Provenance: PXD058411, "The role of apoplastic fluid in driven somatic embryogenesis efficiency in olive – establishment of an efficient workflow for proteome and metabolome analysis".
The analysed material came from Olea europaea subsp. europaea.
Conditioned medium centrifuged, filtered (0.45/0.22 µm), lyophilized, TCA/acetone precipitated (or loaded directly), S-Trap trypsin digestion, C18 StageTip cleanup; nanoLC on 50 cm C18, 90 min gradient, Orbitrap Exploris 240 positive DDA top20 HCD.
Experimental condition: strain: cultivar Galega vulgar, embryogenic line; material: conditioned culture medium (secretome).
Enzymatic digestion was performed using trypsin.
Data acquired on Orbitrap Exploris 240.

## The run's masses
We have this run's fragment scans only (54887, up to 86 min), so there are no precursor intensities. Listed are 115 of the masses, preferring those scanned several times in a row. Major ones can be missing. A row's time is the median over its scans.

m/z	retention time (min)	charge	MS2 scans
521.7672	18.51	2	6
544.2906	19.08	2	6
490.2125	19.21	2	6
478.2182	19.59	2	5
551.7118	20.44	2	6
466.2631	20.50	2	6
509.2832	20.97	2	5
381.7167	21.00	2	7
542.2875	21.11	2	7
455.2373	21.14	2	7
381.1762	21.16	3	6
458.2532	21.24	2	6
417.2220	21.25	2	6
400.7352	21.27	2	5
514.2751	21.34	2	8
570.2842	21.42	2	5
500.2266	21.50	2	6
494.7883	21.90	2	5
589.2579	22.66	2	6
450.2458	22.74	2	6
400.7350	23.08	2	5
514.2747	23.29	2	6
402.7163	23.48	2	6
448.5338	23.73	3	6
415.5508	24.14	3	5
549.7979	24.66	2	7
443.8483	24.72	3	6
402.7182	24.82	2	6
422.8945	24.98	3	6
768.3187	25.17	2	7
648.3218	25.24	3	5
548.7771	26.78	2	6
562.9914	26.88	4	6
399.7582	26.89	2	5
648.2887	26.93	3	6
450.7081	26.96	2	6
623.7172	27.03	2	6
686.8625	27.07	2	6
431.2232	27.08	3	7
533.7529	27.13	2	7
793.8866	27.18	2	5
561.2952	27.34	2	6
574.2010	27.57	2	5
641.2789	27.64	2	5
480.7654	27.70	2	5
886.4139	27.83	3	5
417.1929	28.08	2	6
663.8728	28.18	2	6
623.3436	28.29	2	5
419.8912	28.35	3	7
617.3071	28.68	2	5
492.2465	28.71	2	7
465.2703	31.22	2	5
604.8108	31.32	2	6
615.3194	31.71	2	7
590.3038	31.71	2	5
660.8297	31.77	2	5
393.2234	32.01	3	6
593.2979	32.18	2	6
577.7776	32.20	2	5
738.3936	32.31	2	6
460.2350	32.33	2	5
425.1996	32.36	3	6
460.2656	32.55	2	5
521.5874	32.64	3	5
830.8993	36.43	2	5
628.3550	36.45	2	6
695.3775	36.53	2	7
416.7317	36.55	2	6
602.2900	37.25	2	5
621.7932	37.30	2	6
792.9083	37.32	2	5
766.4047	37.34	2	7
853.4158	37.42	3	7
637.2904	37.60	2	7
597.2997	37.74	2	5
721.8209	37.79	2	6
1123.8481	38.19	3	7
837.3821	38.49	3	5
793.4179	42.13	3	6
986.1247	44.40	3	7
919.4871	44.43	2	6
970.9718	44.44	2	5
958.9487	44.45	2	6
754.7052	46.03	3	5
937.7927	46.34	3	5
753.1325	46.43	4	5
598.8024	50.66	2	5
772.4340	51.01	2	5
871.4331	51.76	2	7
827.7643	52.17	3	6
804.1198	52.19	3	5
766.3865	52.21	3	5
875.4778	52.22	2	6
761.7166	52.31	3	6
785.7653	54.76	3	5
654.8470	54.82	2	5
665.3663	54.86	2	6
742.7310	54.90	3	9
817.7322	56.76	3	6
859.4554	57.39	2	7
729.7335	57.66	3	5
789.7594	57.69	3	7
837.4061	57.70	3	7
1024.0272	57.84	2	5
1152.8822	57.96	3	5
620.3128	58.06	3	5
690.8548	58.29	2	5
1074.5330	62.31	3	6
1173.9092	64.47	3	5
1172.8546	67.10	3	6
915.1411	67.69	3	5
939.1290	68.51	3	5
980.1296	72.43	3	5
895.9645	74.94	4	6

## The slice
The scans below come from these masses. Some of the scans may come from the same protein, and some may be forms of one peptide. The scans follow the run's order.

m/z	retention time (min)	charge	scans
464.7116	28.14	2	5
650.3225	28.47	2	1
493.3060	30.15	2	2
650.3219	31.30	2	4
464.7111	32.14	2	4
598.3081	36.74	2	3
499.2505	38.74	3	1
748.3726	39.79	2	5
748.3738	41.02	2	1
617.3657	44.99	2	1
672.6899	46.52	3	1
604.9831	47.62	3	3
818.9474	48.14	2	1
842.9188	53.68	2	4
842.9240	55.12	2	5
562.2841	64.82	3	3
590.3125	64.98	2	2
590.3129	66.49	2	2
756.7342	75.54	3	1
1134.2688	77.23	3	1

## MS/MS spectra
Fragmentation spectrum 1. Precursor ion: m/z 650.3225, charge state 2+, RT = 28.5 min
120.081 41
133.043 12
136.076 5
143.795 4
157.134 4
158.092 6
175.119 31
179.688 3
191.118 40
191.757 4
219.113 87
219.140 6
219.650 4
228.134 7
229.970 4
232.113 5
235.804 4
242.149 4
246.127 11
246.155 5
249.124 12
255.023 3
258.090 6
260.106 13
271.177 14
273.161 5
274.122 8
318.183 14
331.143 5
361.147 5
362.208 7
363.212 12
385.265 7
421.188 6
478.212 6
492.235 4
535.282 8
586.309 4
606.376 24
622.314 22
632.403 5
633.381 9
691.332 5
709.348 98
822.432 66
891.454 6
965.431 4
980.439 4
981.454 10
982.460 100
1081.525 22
Peptide matches:
1. FAVC[+57.0215]LSSSTTAR, confident
Protein: Basic 7S globulin-like (OLEA9_A000462, A0A8S0VLB5)
Explained peaks:
immonium F	120.081
immonium C(cam)	133.043
y1-NH3	158.092
y1	175.119
a2	191.118
b2	219.113
int VC[+57.0215]-CO	232.113
int C[+57.0215]L-CO	246.127
y2	246.155
int VC[+57.0215]	260.106
int C[+57.0215]L	274.122
b3	318.183
int AVC[+57.0215]	331.143
b4	478.212
y5	535.282
y6	622.314
y7-H2O	691.332
y7	709.348
y8	822.432
y9-NH3	965.431
y9	982.460
y10	1081.525

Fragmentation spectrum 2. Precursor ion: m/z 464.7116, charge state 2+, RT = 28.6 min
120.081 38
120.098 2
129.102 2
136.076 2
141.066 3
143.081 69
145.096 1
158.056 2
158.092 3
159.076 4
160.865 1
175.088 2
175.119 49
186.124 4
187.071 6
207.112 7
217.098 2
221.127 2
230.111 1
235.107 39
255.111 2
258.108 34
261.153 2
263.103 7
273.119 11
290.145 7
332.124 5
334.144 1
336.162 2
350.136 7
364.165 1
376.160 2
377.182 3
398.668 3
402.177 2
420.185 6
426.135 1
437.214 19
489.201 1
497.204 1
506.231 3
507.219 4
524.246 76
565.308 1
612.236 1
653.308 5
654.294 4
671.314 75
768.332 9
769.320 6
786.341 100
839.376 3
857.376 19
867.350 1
Peptide matches:
1. AADFSFDR, confident
Protein: Basic 7S globulin-like (OLEA9_A000462, A0A8S0VLB5)
Explained peaks:
immonium F	120.081
b2	143.081
y1-NH3	158.092
int AD-CO	159.076
y1	175.119
int AD	187.071
int FS-CO	207.112
int FS-H2O	217.098
a3	230.111
int FS	235.107
b3	258.108
int DF	263.103
y2-NH3	273.119
y2	290.145
int DFS-H2O	332.124
y5++	336.162
int DFS	350.136
y3-NH3	420.185
y3	437.214
int DFSF	497.204
y4-H2O	506.231
y4-NH3	507.219
y4	524.246
y5-H2O	653.308
y5-NH3	654.294
y5	671.314
y6-H2O	768.332
y6-NH3	769.320
y6	786.341
y7	857.376

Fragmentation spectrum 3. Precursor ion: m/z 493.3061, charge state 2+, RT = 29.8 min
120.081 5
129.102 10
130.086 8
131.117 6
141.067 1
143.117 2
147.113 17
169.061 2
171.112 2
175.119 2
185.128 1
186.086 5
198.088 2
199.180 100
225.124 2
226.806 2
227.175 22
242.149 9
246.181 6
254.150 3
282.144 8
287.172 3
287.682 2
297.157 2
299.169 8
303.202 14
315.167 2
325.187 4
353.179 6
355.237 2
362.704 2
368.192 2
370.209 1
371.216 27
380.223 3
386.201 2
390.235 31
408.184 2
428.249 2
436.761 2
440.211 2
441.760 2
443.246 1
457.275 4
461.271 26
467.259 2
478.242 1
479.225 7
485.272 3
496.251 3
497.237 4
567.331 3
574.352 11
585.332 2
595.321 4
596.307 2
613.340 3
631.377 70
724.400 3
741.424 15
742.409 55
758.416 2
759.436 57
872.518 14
Peptide matches:
1. LLQGLASGVK, confident
Protein: Basic 7S globulin-like (OLEA9_A000462, A0A8S0VLB5)
Explained peaks:
y1-H2O	129.102
y1-NH3	130.086
int GL-CO	143.117
y1	147.113
int GL	171.112
int LA	185.128
int QG	186.086
a2	199.180
b2	227.175
int LQ	242.149
y2	246.181
y6++	287.682
int LQG	299.169
y3	303.202
int ASGV	315.167
b3	355.237
int QGLA	370.209
y8-H2O++	371.216
y8++	380.223
y4	390.235
y9-NH3++	428.249
y9++	436.761
y5	461.271
y6	574.352
y7	631.377
y8-H2O	741.424
y8-NH3	742.409
y8	759.436
y9	872.518

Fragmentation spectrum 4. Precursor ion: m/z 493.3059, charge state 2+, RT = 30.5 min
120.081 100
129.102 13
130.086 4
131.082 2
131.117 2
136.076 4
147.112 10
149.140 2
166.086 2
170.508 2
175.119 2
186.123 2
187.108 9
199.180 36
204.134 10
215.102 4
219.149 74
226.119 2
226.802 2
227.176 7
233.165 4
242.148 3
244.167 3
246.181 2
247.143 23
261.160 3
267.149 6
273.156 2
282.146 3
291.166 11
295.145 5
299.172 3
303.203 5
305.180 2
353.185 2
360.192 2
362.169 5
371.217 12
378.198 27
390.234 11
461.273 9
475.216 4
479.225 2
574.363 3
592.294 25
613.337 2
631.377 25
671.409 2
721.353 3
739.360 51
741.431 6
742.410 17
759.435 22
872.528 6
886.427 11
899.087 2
The same precursor as scan 3. The peaks in common include scan 3's y2, y3, y4, y5, y6, y7, y8 and y9.
Peptide matches:
1. LLQGLASGVK, confident
Protein: Basic 7S globulin-like (OLEA9_A000462, A0A8S0VLB5)
Explained peaks:
y1-H2O	129.102
y1-NH3	130.086
y1	147.112
a2	199.180
b2	227.176
int GLA	242.148
y2	246.181
int LQG	299.172
y3	303.203
y8-H2O++	371.217
y4	390.234
y5	461.273
y6	574.363
y7	631.377
y8-H2O	741.431
y8-NH3	742.410
y8	759.435
y9	872.528

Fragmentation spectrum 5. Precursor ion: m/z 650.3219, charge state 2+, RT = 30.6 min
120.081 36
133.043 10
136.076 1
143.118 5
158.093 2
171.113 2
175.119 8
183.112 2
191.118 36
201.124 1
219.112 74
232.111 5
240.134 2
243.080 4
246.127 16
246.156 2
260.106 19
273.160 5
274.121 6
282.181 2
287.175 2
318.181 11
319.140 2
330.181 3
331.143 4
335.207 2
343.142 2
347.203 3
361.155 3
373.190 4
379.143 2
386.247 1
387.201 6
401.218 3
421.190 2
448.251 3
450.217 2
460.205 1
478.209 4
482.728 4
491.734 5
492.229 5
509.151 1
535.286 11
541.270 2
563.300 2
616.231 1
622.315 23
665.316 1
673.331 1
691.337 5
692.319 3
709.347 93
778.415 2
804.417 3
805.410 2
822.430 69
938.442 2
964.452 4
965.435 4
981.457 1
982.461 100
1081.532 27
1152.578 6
The same precursor as scan 1, but 2 min later. Recurring here: that scan's y1, y2, y5, y6, y7, y8, y9 and y10.
Peptide matches:
1. FAVC[+57.0215]LSSSTTAR, confident
Protein: Basic 7S globulin-like (OLEA9_A000462, A0A8S0VLB5)
Explained peaks:
immonium F	120.081
immonium C(cam)	133.043
int AV-CO	143.118
y1-NH3	158.093
int AV	171.113
y1	175.119
int LS-H2O	183.112
a2	191.118
int LS	201.124
b2	219.112
int VC[+57.0215]-CO	232.111
int C[+57.0215]L-CO	246.127
y2	246.156
int VC[+57.0215]	260.106
int C[+57.0215]L	274.121
b3	318.181
int AVC[+57.0215]	331.143
int C[+57.0215]LS-H2O	343.142
y3	347.203
int C[+57.0215]LS	361.155
int VC[+57.0215]L	373.190
y4	448.251
a4	450.217
b4-H2O	460.205
b4	478.209
y9-H2O++	482.728
y9++	491.734
y5	535.286
y10++	541.270
y6	622.315
y7-H2O	691.337
y7-NH3	692.319
y7	709.347
y8-H2O	804.417
y8-NH3	805.410
y8	822.430
y9-H2O	964.452
y9-NH3	965.435
y9	982.461
y10	1081.532

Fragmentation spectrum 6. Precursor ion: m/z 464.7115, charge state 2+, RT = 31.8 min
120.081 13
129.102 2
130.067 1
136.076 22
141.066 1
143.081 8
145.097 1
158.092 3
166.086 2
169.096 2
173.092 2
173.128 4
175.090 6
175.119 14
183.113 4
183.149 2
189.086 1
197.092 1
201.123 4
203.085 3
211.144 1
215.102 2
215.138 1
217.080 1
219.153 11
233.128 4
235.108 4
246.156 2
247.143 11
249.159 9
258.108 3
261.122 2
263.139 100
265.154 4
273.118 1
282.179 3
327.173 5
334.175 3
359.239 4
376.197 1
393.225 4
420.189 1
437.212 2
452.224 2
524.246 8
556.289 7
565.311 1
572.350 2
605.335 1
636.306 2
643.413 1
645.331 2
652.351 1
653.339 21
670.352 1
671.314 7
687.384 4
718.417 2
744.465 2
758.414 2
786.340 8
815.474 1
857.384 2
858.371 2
Same precursor as scan 2, but 3 min later. Shared peaks include that scan's b2, b3, y1, y3, y4, y5, y6 and y7.
Peptide matches:
1. AADFSFDR, confident
Protein: Basic 7S globulin-like (OLEA9_A000462, A0A8S0VLB5)
Explained peaks:
immonium F	120.081
b2	143.081
y1-NH3	158.092
y1	175.119
b3	258.108
y2-NH3	273.118
y3-NH3	420.189
y3	437.212
y4	524.246
y5	671.314
y6	786.340
y7	857.384

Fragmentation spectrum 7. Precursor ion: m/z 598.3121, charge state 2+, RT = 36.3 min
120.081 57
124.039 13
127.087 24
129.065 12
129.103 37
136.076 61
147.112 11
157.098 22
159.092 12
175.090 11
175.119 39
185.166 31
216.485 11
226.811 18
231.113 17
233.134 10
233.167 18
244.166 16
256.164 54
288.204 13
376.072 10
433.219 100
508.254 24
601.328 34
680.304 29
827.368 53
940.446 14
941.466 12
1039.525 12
Peptide matches:
1. GVVIFGDGP[+15.9949]YR, leaning
Protein: Basic 7S globulin-like (OLEA9_A000462, A0A8S0VLB5), if the peptide is right
Explained peaks:
immonium F	120.081
a2	129.103
immonium Y	136.076
b2	157.098
y1	175.119
b3	256.164
y3-H2O	433.219
y4	508.254
y6	680.304
y7	827.368
y8	940.446
y9	1039.525

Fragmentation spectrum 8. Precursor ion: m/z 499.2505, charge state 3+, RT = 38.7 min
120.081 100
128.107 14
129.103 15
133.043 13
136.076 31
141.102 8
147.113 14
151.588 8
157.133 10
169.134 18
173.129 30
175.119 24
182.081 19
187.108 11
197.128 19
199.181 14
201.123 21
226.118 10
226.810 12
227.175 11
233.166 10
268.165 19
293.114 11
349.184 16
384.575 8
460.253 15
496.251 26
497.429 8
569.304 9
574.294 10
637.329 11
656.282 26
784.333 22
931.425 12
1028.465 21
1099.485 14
Peptide matches:
1. VTPVAPFGAC[+57.0215]FSSR, confident
Protein: Basic 7S globulin-like (OLEA9_A000462, A0A8S0VLB5)
Explained peaks:
immonium F	120.081
immonium C(cam)	133.043
int PV-CO	169.134
a2	173.129
y1	175.119
int PV	197.128
b2	201.123
int PVA	268.165
y3	349.184
y4	496.251
int PVAPFG	569.304
y5	656.282
y7	784.333
y8	931.425
y9	1028.465
y10	1099.485

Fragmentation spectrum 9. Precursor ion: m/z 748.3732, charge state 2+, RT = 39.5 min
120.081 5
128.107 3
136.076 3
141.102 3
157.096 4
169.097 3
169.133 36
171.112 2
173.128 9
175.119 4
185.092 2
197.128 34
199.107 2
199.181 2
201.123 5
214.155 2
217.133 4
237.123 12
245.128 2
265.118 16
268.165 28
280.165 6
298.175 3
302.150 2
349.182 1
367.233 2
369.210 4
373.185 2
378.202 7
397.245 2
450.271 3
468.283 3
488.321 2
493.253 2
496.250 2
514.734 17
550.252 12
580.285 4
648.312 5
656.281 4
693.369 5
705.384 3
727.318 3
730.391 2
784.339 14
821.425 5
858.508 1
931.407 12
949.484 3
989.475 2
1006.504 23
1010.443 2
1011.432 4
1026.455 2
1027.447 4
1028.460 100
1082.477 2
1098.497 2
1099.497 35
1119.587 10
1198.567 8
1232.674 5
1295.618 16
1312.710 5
Same neutral mass as scan 8, at another charge. The peaks in common include scan 8's y1, y3, y4, y5, y7, y8, y9 and y10.
Peptide matches:
1. VTPVAPFGAC[+57.0215]FSSR, confident
Protein: Basic 7S globulin-like (OLEA9_A000462, A0A8S0VLB5)
Explained peaks:
immonium F	120.081
int AP-CO	141.102
int AP	169.097
int PV-CO	169.133
int VA	171.112
a2	173.128
y1	175.119
int PV	197.128
int TP	199.107
b2	201.123
int PF-CO	217.133
int PF	245.128
int PVA	268.165
b3-H2O	280.165
b3	298.175
int PFG	302.150
y3	349.182
int TPVA	369.210
int APFG	373.185
b4	397.245
b5-H2O	450.271
b5	468.283
y4	496.250
y9++	514.734
y10++	550.252
y12++	648.312
y5	656.281
y6	727.318
y7	784.339
y8	931.407
y9-H2O	1010.443
y9-NH3	1011.432
y9	1028.460
y10-NH3	1082.477
y10	1099.497
y11	1198.567
y12	1295.618

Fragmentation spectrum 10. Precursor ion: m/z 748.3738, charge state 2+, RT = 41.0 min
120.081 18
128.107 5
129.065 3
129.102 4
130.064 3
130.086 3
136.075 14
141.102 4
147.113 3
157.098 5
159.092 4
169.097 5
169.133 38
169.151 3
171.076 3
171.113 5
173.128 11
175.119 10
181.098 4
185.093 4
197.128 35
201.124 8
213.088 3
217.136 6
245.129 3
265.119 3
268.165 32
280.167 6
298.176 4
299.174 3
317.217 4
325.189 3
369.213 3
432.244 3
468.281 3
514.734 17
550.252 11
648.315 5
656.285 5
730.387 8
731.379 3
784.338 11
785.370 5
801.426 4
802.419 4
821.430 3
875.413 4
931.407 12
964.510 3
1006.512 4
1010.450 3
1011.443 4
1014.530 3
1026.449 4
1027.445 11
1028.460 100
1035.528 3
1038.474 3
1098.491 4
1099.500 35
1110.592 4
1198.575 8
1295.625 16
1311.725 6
The same precursor as scan 9, but 2 min later. The peaks in common include scan 9's y8, y9, y9++, y10, y10++, y11, y12 and y12++.
Peptide matches:
1. VTPVAPFGAC[+57.0215]FSSR, confident
Protein: Basic 7S globulin-like (OLEA9_A000462, A0A8S0VLB5)
Explained peaks:
immonium F	120.081
int GA	129.065
int AP-CO	141.102
int AP	169.097
int PV-CO	169.133
int VA	171.113
a2	173.128
y1	175.119
int PV	197.128
b2	201.124
y2-NH3	245.129
int PVA	268.165
b3-H2O	280.167
b3	298.176
int TPVA	369.213
b5	468.281
y9++	514.734
y10++	550.252
y12++	648.315
y5	656.285
y7	784.338
y8	931.407
y9-H2O	1010.450
y9-NH3	1011.443
y9	1028.460
y10	1099.500
y11	1198.575
y12	1295.625

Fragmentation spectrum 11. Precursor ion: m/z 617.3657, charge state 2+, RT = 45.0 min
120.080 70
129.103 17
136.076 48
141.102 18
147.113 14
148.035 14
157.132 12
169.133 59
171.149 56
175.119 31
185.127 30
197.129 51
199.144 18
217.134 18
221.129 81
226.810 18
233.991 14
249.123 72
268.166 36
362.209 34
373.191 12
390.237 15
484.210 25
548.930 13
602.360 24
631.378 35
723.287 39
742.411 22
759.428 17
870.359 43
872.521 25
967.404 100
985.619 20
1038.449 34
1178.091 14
Compared with scan 3, the neutral mass is about 248.12 Da heavier. Shared peaks include that scan's y1, y4, y7, y8 and y9.
Peptide matches:
1. TFLLQGLASGVK, confident
Protein: Basic 7S globulin-like (OLEA9_A000462, A0A8S0VLB5)
Explained peaks:
immonium F	120.080
y1-H2O	129.103
y1	147.113
a2	221.129
b2	249.123
b3	362.209
y4	390.237
y7	631.378
y8-NH3	742.411
y8	759.428
y9	872.521
y10	985.619

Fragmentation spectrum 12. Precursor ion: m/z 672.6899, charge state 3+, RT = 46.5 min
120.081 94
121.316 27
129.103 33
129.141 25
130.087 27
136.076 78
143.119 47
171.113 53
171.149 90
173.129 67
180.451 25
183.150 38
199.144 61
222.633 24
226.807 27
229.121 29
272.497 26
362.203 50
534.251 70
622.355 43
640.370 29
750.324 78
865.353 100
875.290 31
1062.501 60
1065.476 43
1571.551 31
Peptide matches:
1. VVPINTTLLSIDSEGN[+0.9840]GGTK, fairly confident
Protein: Basic 7S globulin-like (OLEA9_A000462, A0A8S0VLB5)
Explained peaks:
y1-H2O	129.103
y1-NH3	130.087
a2	171.149
b2	199.144
y4	362.203
y6	534.251
int PINTTL	640.370
y8	750.324
y9	865.353
y11	1065.476

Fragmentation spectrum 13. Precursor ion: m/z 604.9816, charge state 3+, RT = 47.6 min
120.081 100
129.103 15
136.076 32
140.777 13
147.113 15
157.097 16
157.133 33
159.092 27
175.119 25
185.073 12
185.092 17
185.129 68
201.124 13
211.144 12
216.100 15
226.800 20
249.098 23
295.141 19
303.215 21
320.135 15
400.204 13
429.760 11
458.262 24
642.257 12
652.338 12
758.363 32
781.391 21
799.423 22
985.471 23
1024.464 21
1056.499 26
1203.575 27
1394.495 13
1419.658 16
Peptide matches:
1. IALPSQFAADFSFDRK, confident
Protein: Basic 7S globulin-like (OLEA9_A000462, A0A8S0VLB5)
Explained peaks:
immonium F	120.081
y1-H2O	129.103
y1	147.113
int PS-CO	157.097
a2	157.133
int PS	185.092
b2	185.129
int LP	211.144
int SQ	216.100
y2	303.215
y6++	400.204
y5	652.338
y13++	758.363
y6-H2O	781.391
y6	799.423
y8	985.471
y9	1056.499
y10	1203.575

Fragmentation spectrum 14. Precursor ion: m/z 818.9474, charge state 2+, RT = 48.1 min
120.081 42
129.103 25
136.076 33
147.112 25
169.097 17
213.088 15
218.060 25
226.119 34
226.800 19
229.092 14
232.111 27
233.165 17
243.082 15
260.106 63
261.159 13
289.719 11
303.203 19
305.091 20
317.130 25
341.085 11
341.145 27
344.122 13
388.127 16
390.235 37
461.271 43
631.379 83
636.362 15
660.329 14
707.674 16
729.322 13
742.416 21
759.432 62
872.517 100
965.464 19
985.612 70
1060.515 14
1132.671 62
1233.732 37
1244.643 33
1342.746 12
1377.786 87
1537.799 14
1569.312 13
Relative to scan 11, this peptide measures about 403.16 Da heavier. The peaks in common include scan 11's y1, y4, y7, y8, y9 and y10.
Peptide matches:
1. VC[+57.0215]GSTFLLQGLASGVK, confident
Protein: Basic 7S globulin-like (OLEA9_A000462, A0A8S0VLB5)
Explained peaks:
immonium F	120.081
y1-H2O	129.103
y1	147.112
int C[+57.0215]G	218.060
a2	232.111
int FL-CO	233.165
b2	260.106
int FL	261.159
y3	303.203
int C[+57.0215]GS	305.091
b3	317.130
y4	390.235
y5	461.271
y7	631.379
y8-NH3	742.416
y8	759.432
y9	872.517
y10	985.612
y11	1132.671
y12	1233.732
y14	1377.786
y15	1537.799

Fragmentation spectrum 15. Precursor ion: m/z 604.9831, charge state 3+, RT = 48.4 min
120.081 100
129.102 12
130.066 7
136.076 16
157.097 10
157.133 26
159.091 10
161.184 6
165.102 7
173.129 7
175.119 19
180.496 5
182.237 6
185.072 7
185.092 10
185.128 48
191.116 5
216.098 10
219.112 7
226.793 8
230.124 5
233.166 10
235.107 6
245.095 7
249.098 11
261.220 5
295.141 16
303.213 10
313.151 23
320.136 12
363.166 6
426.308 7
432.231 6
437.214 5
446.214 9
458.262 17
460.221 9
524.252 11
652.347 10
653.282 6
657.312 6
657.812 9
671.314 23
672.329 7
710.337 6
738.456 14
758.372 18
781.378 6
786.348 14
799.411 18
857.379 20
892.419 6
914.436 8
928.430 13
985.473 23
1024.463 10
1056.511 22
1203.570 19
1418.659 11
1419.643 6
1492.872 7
The same precursor as scan 13. The peaks in common include that scan's b2, y2, y5, y6, y8, y9, y10 and y13++.
Peptide matches:
1. IALPSQFAADFSFDRK, confident
Protein: Basic 7S globulin-like (OLEA9_A000462, A0A8S0VLB5)
Explained peaks:
immonium F	120.081
y1-H2O	129.102
int PS-CO	157.097
a2	157.133
int PS	185.092
b2	185.128
int FA-CO	191.116
int SQ	216.098
int FA	219.112
int FS	235.107
int PSQ-H2O	295.141
y2	303.213
int PSQ	313.151
int SQF	363.166
int PSQF	460.221
y5	652.347
y11-H2O++	657.312
y11-NH3++	657.812
y13++	758.372
y6	799.411
y7	914.436
y8	985.473
y9	1056.511
y10	1203.570
y12	1418.659

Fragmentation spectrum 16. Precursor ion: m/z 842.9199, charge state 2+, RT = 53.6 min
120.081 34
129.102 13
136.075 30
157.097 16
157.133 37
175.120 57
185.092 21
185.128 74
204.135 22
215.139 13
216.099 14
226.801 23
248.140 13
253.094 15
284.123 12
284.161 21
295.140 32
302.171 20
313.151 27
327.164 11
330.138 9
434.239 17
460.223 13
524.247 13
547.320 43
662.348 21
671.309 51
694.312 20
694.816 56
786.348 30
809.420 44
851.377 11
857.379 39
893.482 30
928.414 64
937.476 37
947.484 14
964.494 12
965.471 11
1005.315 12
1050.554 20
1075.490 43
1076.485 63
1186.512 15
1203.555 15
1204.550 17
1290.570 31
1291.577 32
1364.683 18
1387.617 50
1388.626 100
Relative to scan 13, this peptide measures about 128.10 Da lighter. Recurring here: scan 13's b2. Moved by the same mass: scan 13's y2 to 175.120 (y1 here), y5 to 524.247 (y4 here), y8 to 857.379 (y7 here), y9 to 928.414 (y8 here), y10 to 1075.490 (y9 here).
Peptide matches:
1. IALPSQFAADFSFDR, confident
Protein: Basic 7S globulin-like (OLEA9_A000462, A0A8S0VLB5)
Explained peaks:
immonium F	120.081
a2	157.133
y1	175.120
b2	185.128
int PSQ-H2O	295.140
int PSQ	313.151
int PSQF	460.223
y4	524.247
y5	671.309
y12++	694.312
y6	786.348
y7	857.379
y8	928.414
y9	1075.490
y10-NH3	1186.512
y10	1203.555
y10 13C	1204.550
y11	1290.570
y11 13C	1291.577
y12	1387.617

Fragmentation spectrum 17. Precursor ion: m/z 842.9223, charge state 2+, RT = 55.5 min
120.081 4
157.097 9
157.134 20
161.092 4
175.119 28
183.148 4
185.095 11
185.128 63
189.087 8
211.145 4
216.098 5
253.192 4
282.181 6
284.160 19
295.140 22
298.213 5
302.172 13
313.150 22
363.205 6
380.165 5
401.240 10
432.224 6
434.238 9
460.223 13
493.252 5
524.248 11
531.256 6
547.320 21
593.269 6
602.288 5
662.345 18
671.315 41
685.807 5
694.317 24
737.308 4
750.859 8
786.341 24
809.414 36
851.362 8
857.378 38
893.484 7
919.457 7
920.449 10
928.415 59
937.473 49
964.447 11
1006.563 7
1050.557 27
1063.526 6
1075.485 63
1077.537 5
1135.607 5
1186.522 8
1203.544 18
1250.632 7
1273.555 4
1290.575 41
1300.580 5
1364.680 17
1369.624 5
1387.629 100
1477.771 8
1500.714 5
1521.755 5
The same precursor as scan 16, but 2 min later. The peaks in common include that scan's y6, y7, y8, y9, y10, y11, y12 and y12++.
Peptide matches:
1. IALPSQFAADFSFDR, confident
Protein: Basic 7S globulin-like (OLEA9_A000462, A0A8S0VLB5)
Explained peaks:
immonium F	120.081
a2	157.134
y1	175.119
int LP-CO	183.148
b2	185.128
int LP	211.145
int SQ	216.098
int ALP	282.181
int PSQ-H2O	295.140
b3	298.213
int PSQ	313.150
y4	524.248
int PSQFA	531.256
y10-H2O++	593.269
y5	671.315
y12-NH3++	685.807
y12++	694.317
y13++	750.859
y6	786.341
y7	857.378
y8	928.415
y9	1075.485
y10-NH3	1186.522
y10	1203.544
y11-NH3	1273.555
y11	1290.575
y12-H2O	1369.624
y12	1387.629
y13	1500.714
Likely co-fragmented peptide: TSIVIGGHQIEDNLLQFDLATSR (3+, m/z 843.11): b2 189.087, b3 302.172, b4 401.240, y4 434.238, y5 547.320, y6 662.345, y7 809.414, b9 893.484, y8 937.473, b10 1006.563, y9 1050.557, b11 1135.607, b12 1250.632, b13 1364.680, b14 1477.771, y13 1521.755

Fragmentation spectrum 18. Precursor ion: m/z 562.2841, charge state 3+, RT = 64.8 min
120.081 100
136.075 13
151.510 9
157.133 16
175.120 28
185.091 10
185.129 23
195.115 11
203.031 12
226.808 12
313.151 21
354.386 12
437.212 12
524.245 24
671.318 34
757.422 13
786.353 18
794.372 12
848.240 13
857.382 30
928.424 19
Same neutral mass as scan 17, in a different charge state, but 9 min later. The peaks in common include scan 17's b2, y1, y4, y5, y6, y7 and y8.
Peptide matches:
1. IALPSQFAADFSFDR, confident
Protein: Basic 7S globulin-like (OLEA9_A000462, A0A8S0VLB5)
Explained peaks:
immonium F	120.081
a2	157.133
y1	175.120
int PS	185.091
b2	185.129
int PSQ	313.151
y3	437.212
y4	524.245
y5	671.318
b7	757.422
y6	786.353
y7	857.382
y8	928.424

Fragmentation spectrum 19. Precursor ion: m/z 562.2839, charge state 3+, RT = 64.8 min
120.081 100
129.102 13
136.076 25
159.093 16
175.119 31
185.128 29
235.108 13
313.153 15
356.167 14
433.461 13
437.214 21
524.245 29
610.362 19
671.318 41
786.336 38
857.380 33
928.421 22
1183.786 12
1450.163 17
Same neutral mass as scan 17, in a different charge state, but 9 min later. Shared peaks include scan 17's b2, y1, y4, y5, y6, y7 and y8.
Peptide matches:
1. IALPSQFAADFSFDR, confident
Protein: Basic 7S globulin-like (OLEA9_A000462, A0A8S0VLB5)
Explained peaks:
immonium F	120.081
y1	175.119
b2	185.128
int FS	235.108
int PSQ	313.153
y3	437.214
y4	524.245
b6	610.362
y5	671.318
y6	786.336
y7	857.380
y8	928.421

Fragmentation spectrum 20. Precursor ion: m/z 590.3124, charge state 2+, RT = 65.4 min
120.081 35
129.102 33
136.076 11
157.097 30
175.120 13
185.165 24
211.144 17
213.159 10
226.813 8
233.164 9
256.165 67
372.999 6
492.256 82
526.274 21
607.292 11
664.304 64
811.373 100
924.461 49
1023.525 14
Peptide matches:
1. GVVIFGDGPYR, confident
Protein: Basic 7S globulin-like (OLEA9_A000462, A0A8S0VLB5)
Explained peaks:
immonium F	120.081
a2	129.102
immonium Y	136.076
b2	157.097
y1	175.120
int VI-CO	185.165
int VI	213.159
b3	256.165
y4	492.256
y6	664.304
y7	811.373
y8	924.461
y9	1023.525

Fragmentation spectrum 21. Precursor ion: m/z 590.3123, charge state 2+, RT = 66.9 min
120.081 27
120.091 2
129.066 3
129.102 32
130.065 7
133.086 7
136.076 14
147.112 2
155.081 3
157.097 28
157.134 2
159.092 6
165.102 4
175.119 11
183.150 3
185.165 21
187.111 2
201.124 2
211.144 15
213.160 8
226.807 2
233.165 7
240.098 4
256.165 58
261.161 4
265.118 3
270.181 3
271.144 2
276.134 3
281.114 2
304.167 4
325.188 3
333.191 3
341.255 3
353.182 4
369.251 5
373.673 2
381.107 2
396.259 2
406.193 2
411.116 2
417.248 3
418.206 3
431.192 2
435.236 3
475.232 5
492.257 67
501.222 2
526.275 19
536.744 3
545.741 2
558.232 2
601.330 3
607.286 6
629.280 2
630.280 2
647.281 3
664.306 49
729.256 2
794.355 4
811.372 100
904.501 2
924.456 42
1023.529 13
The same precursor as scan 20, but 2 min later. Recurring here: scan 20's b2, b3, y1, y4, y6, y7, y8 and y9.
Peptide matches:
1. GVVIFGDGPYR, confident
Protein: Basic 7S globulin-like (OLEA9_A000462, A0A8S0VLB5)
Explained peaks:
immonium F	120.081
a2	129.102
immonium Y	136.076
int GP	155.081
b2	157.097
y1	175.119
int VI-CO	185.165
int VI	213.160
int IF-CO	233.165
b3	256.165
int IF	261.161
a4	341.255
b4	369.251
y7++	406.193
int VIFG	417.248
y3-NH3	418.206
y3	435.236
y4-NH3	475.232
y4	492.257
y5	607.286
y6-NH3	647.281
y6	664.306
y7-NH3	794.355
y7	811.372
y8	924.456
y9	1023.529

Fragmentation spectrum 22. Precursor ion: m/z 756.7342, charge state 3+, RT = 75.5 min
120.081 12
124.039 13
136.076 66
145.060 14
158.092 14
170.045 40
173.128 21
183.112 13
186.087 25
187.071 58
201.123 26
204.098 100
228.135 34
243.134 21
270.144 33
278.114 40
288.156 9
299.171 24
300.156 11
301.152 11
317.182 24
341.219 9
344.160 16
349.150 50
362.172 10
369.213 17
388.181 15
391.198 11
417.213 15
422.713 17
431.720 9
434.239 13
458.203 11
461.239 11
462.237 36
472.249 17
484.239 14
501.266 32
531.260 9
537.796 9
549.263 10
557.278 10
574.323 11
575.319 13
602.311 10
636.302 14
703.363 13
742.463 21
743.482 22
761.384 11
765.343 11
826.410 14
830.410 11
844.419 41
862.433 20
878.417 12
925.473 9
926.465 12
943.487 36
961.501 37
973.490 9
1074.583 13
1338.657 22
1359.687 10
Peptide matches:
1. ISSVNPYTVLESSIYNAIINA, fairly confident
Protein: Basic 7S globulin-like (OLEA9_A000462, A0A8S0VLB5)
Explained peaks:
immonium Y	136.076
a2	173.128
b2-H2O	183.112
y2-H2O	186.087
y2-NH3	187.071
b2	201.123
y2	204.098
int IN	228.135
int LE	243.134
b3-H2O	270.144
int YN	278.114
b3	288.156
y3-H2O	299.171
y3-NH3	300.156
int SVN	301.152
y3	317.182
int IIN	341.219
int PYT-H2O	344.160
int YNA	349.150
int PYT	362.172
b4-H2O	369.213
int SSVN	388.181
int IYN	391.198
int PYTV	461.239
int IYNA	462.237
b5-NH3	484.239
b5	501.266
int PYTVL	574.323
int PYTVLE	703.363
b7	761.384
b8-H2O	844.419
b8	862.433
b9-H2O	943.487
b9	961.501
b10	1074.583
b13-H2O	1359.687

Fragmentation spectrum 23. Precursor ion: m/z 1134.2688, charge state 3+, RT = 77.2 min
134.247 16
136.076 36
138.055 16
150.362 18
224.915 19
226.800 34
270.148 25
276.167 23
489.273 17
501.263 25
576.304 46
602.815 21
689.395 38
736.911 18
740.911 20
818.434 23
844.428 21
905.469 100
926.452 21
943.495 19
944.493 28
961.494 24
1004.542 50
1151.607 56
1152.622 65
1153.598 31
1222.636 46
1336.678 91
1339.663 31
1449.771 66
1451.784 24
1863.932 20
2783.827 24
Compared with scan 22, the neutral mass is about 1132.60 Da heavier. Shared peaks include scan 22's b5 and b9. Moved by the same mass: that scan's y2 to 1336.678 (y12 here), y3 to 1449.771 (y13 here).
Peptide matches:
1. ISSVNPYTVLESSIYNAIINAFVSELSNVTR, fairly confident
Protein: Basic 7S globulin-like (OLEA9_A000462, A0A8S0VLB5)
Explained peaks:
immonium Y	136.076
b3-H2O	270.148
y2	276.167
y4	489.273
b5	501.263
y5	576.304
y11-H2O++	602.815
y6	689.395
y7	818.434
b8-H2O	844.428
y8	905.469
b9-H2O	943.495
b9	961.494
y9	1004.542
y10	1151.607
y11	1222.636
y12	1336.678
y13	1449.771

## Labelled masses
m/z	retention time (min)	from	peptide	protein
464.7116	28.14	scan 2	AADFSFDR	Basic 7S globulin-like (A0A8S0VLB5)
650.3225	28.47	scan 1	FAVC[+57.0215]LSSSTTAR	Basic 7S globulin-like (A0A8S0VLB5)
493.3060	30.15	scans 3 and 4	LLQGLASGVK	Basic 7S globulin-like (A0A8S0VLB5)
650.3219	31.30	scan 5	FAVC[+57.0215]LSSSTTAR	Basic 7S globulin-like (A0A8S0VLB5)
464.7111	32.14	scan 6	AADFSFDR	Basic 7S globulin-like (A0A8S0VLB5)
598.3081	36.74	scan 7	GVVIFGDGP[+15.9949]YR (uncertain)	Basic 7S globulin-like (A0A8S0VLB5), if the peptide is right
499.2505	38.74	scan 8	VTPVAPFGAC[+57.0215]FSSR	Basic 7S globulin-like (A0A8S0VLB5)
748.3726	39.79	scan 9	VTPVAPFGAC[+57.0215]FSSR	Basic 7S globulin-like (A0A8S0VLB5)
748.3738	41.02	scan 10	VTPVAPFGAC[+57.0215]FSSR	Basic 7S globulin-like (A0A8S0VLB5)
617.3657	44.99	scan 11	TFLLQGLASGVK	Basic 7S globulin-like (A0A8S0VLB5)
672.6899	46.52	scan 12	VVPINTTLLSIDSEGN[+0.9840]GGTK	Basic 7S globulin-like (A0A8S0VLB5)
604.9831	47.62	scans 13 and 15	IALPSQFAADFSFDRK	Basic 7S globulin-like (A0A8S0VLB5)
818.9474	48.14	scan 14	VC[+57.0215]GSTFLLQGLASGVK	Basic 7S globulin-like (A0A8S0VLB5)
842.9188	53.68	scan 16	IALPSQFAADFSFDR	Basic 7S globulin-like (A0A8S0VLB5)
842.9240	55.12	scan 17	IALPSQFAADFSFDR	Basic 7S globulin-like (A0A8S0VLB5)
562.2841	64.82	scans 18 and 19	IALPSQFAADFSFDR	Basic 7S globulin-like (A0A8S0VLB5)
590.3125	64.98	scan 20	GVVIFGDGPYR	Basic 7S globulin-like (A0A8S0VLB5)
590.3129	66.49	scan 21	GVVIFGDGPYR	Basic 7S globulin-like (A0A8S0VLB5)
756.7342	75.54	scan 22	ISSVNPYTVLESSIYNAIINA	Basic 7S globulin-like (A0A8S0VLB5)
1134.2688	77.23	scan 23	ISSVNPYTVLESSIYNAIINAFVSELSNVTR	Basic 7S globulin-like (A0A8S0VLB5)

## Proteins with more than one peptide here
- Scans 1, 2, 3, 4, 5, 6, 8, 9, 10, 11, 12, 13, 14, 15, 16, 17, 18, 19, 20, 21, 22 and 23: 12 peptides of Basic 7S globulin-like (OLEA9_A000462, A0A8S0VLB5). These scans cover residues 161-176, 186-224 and 273-337 of its 436 residues. Scan 7 may belong here too.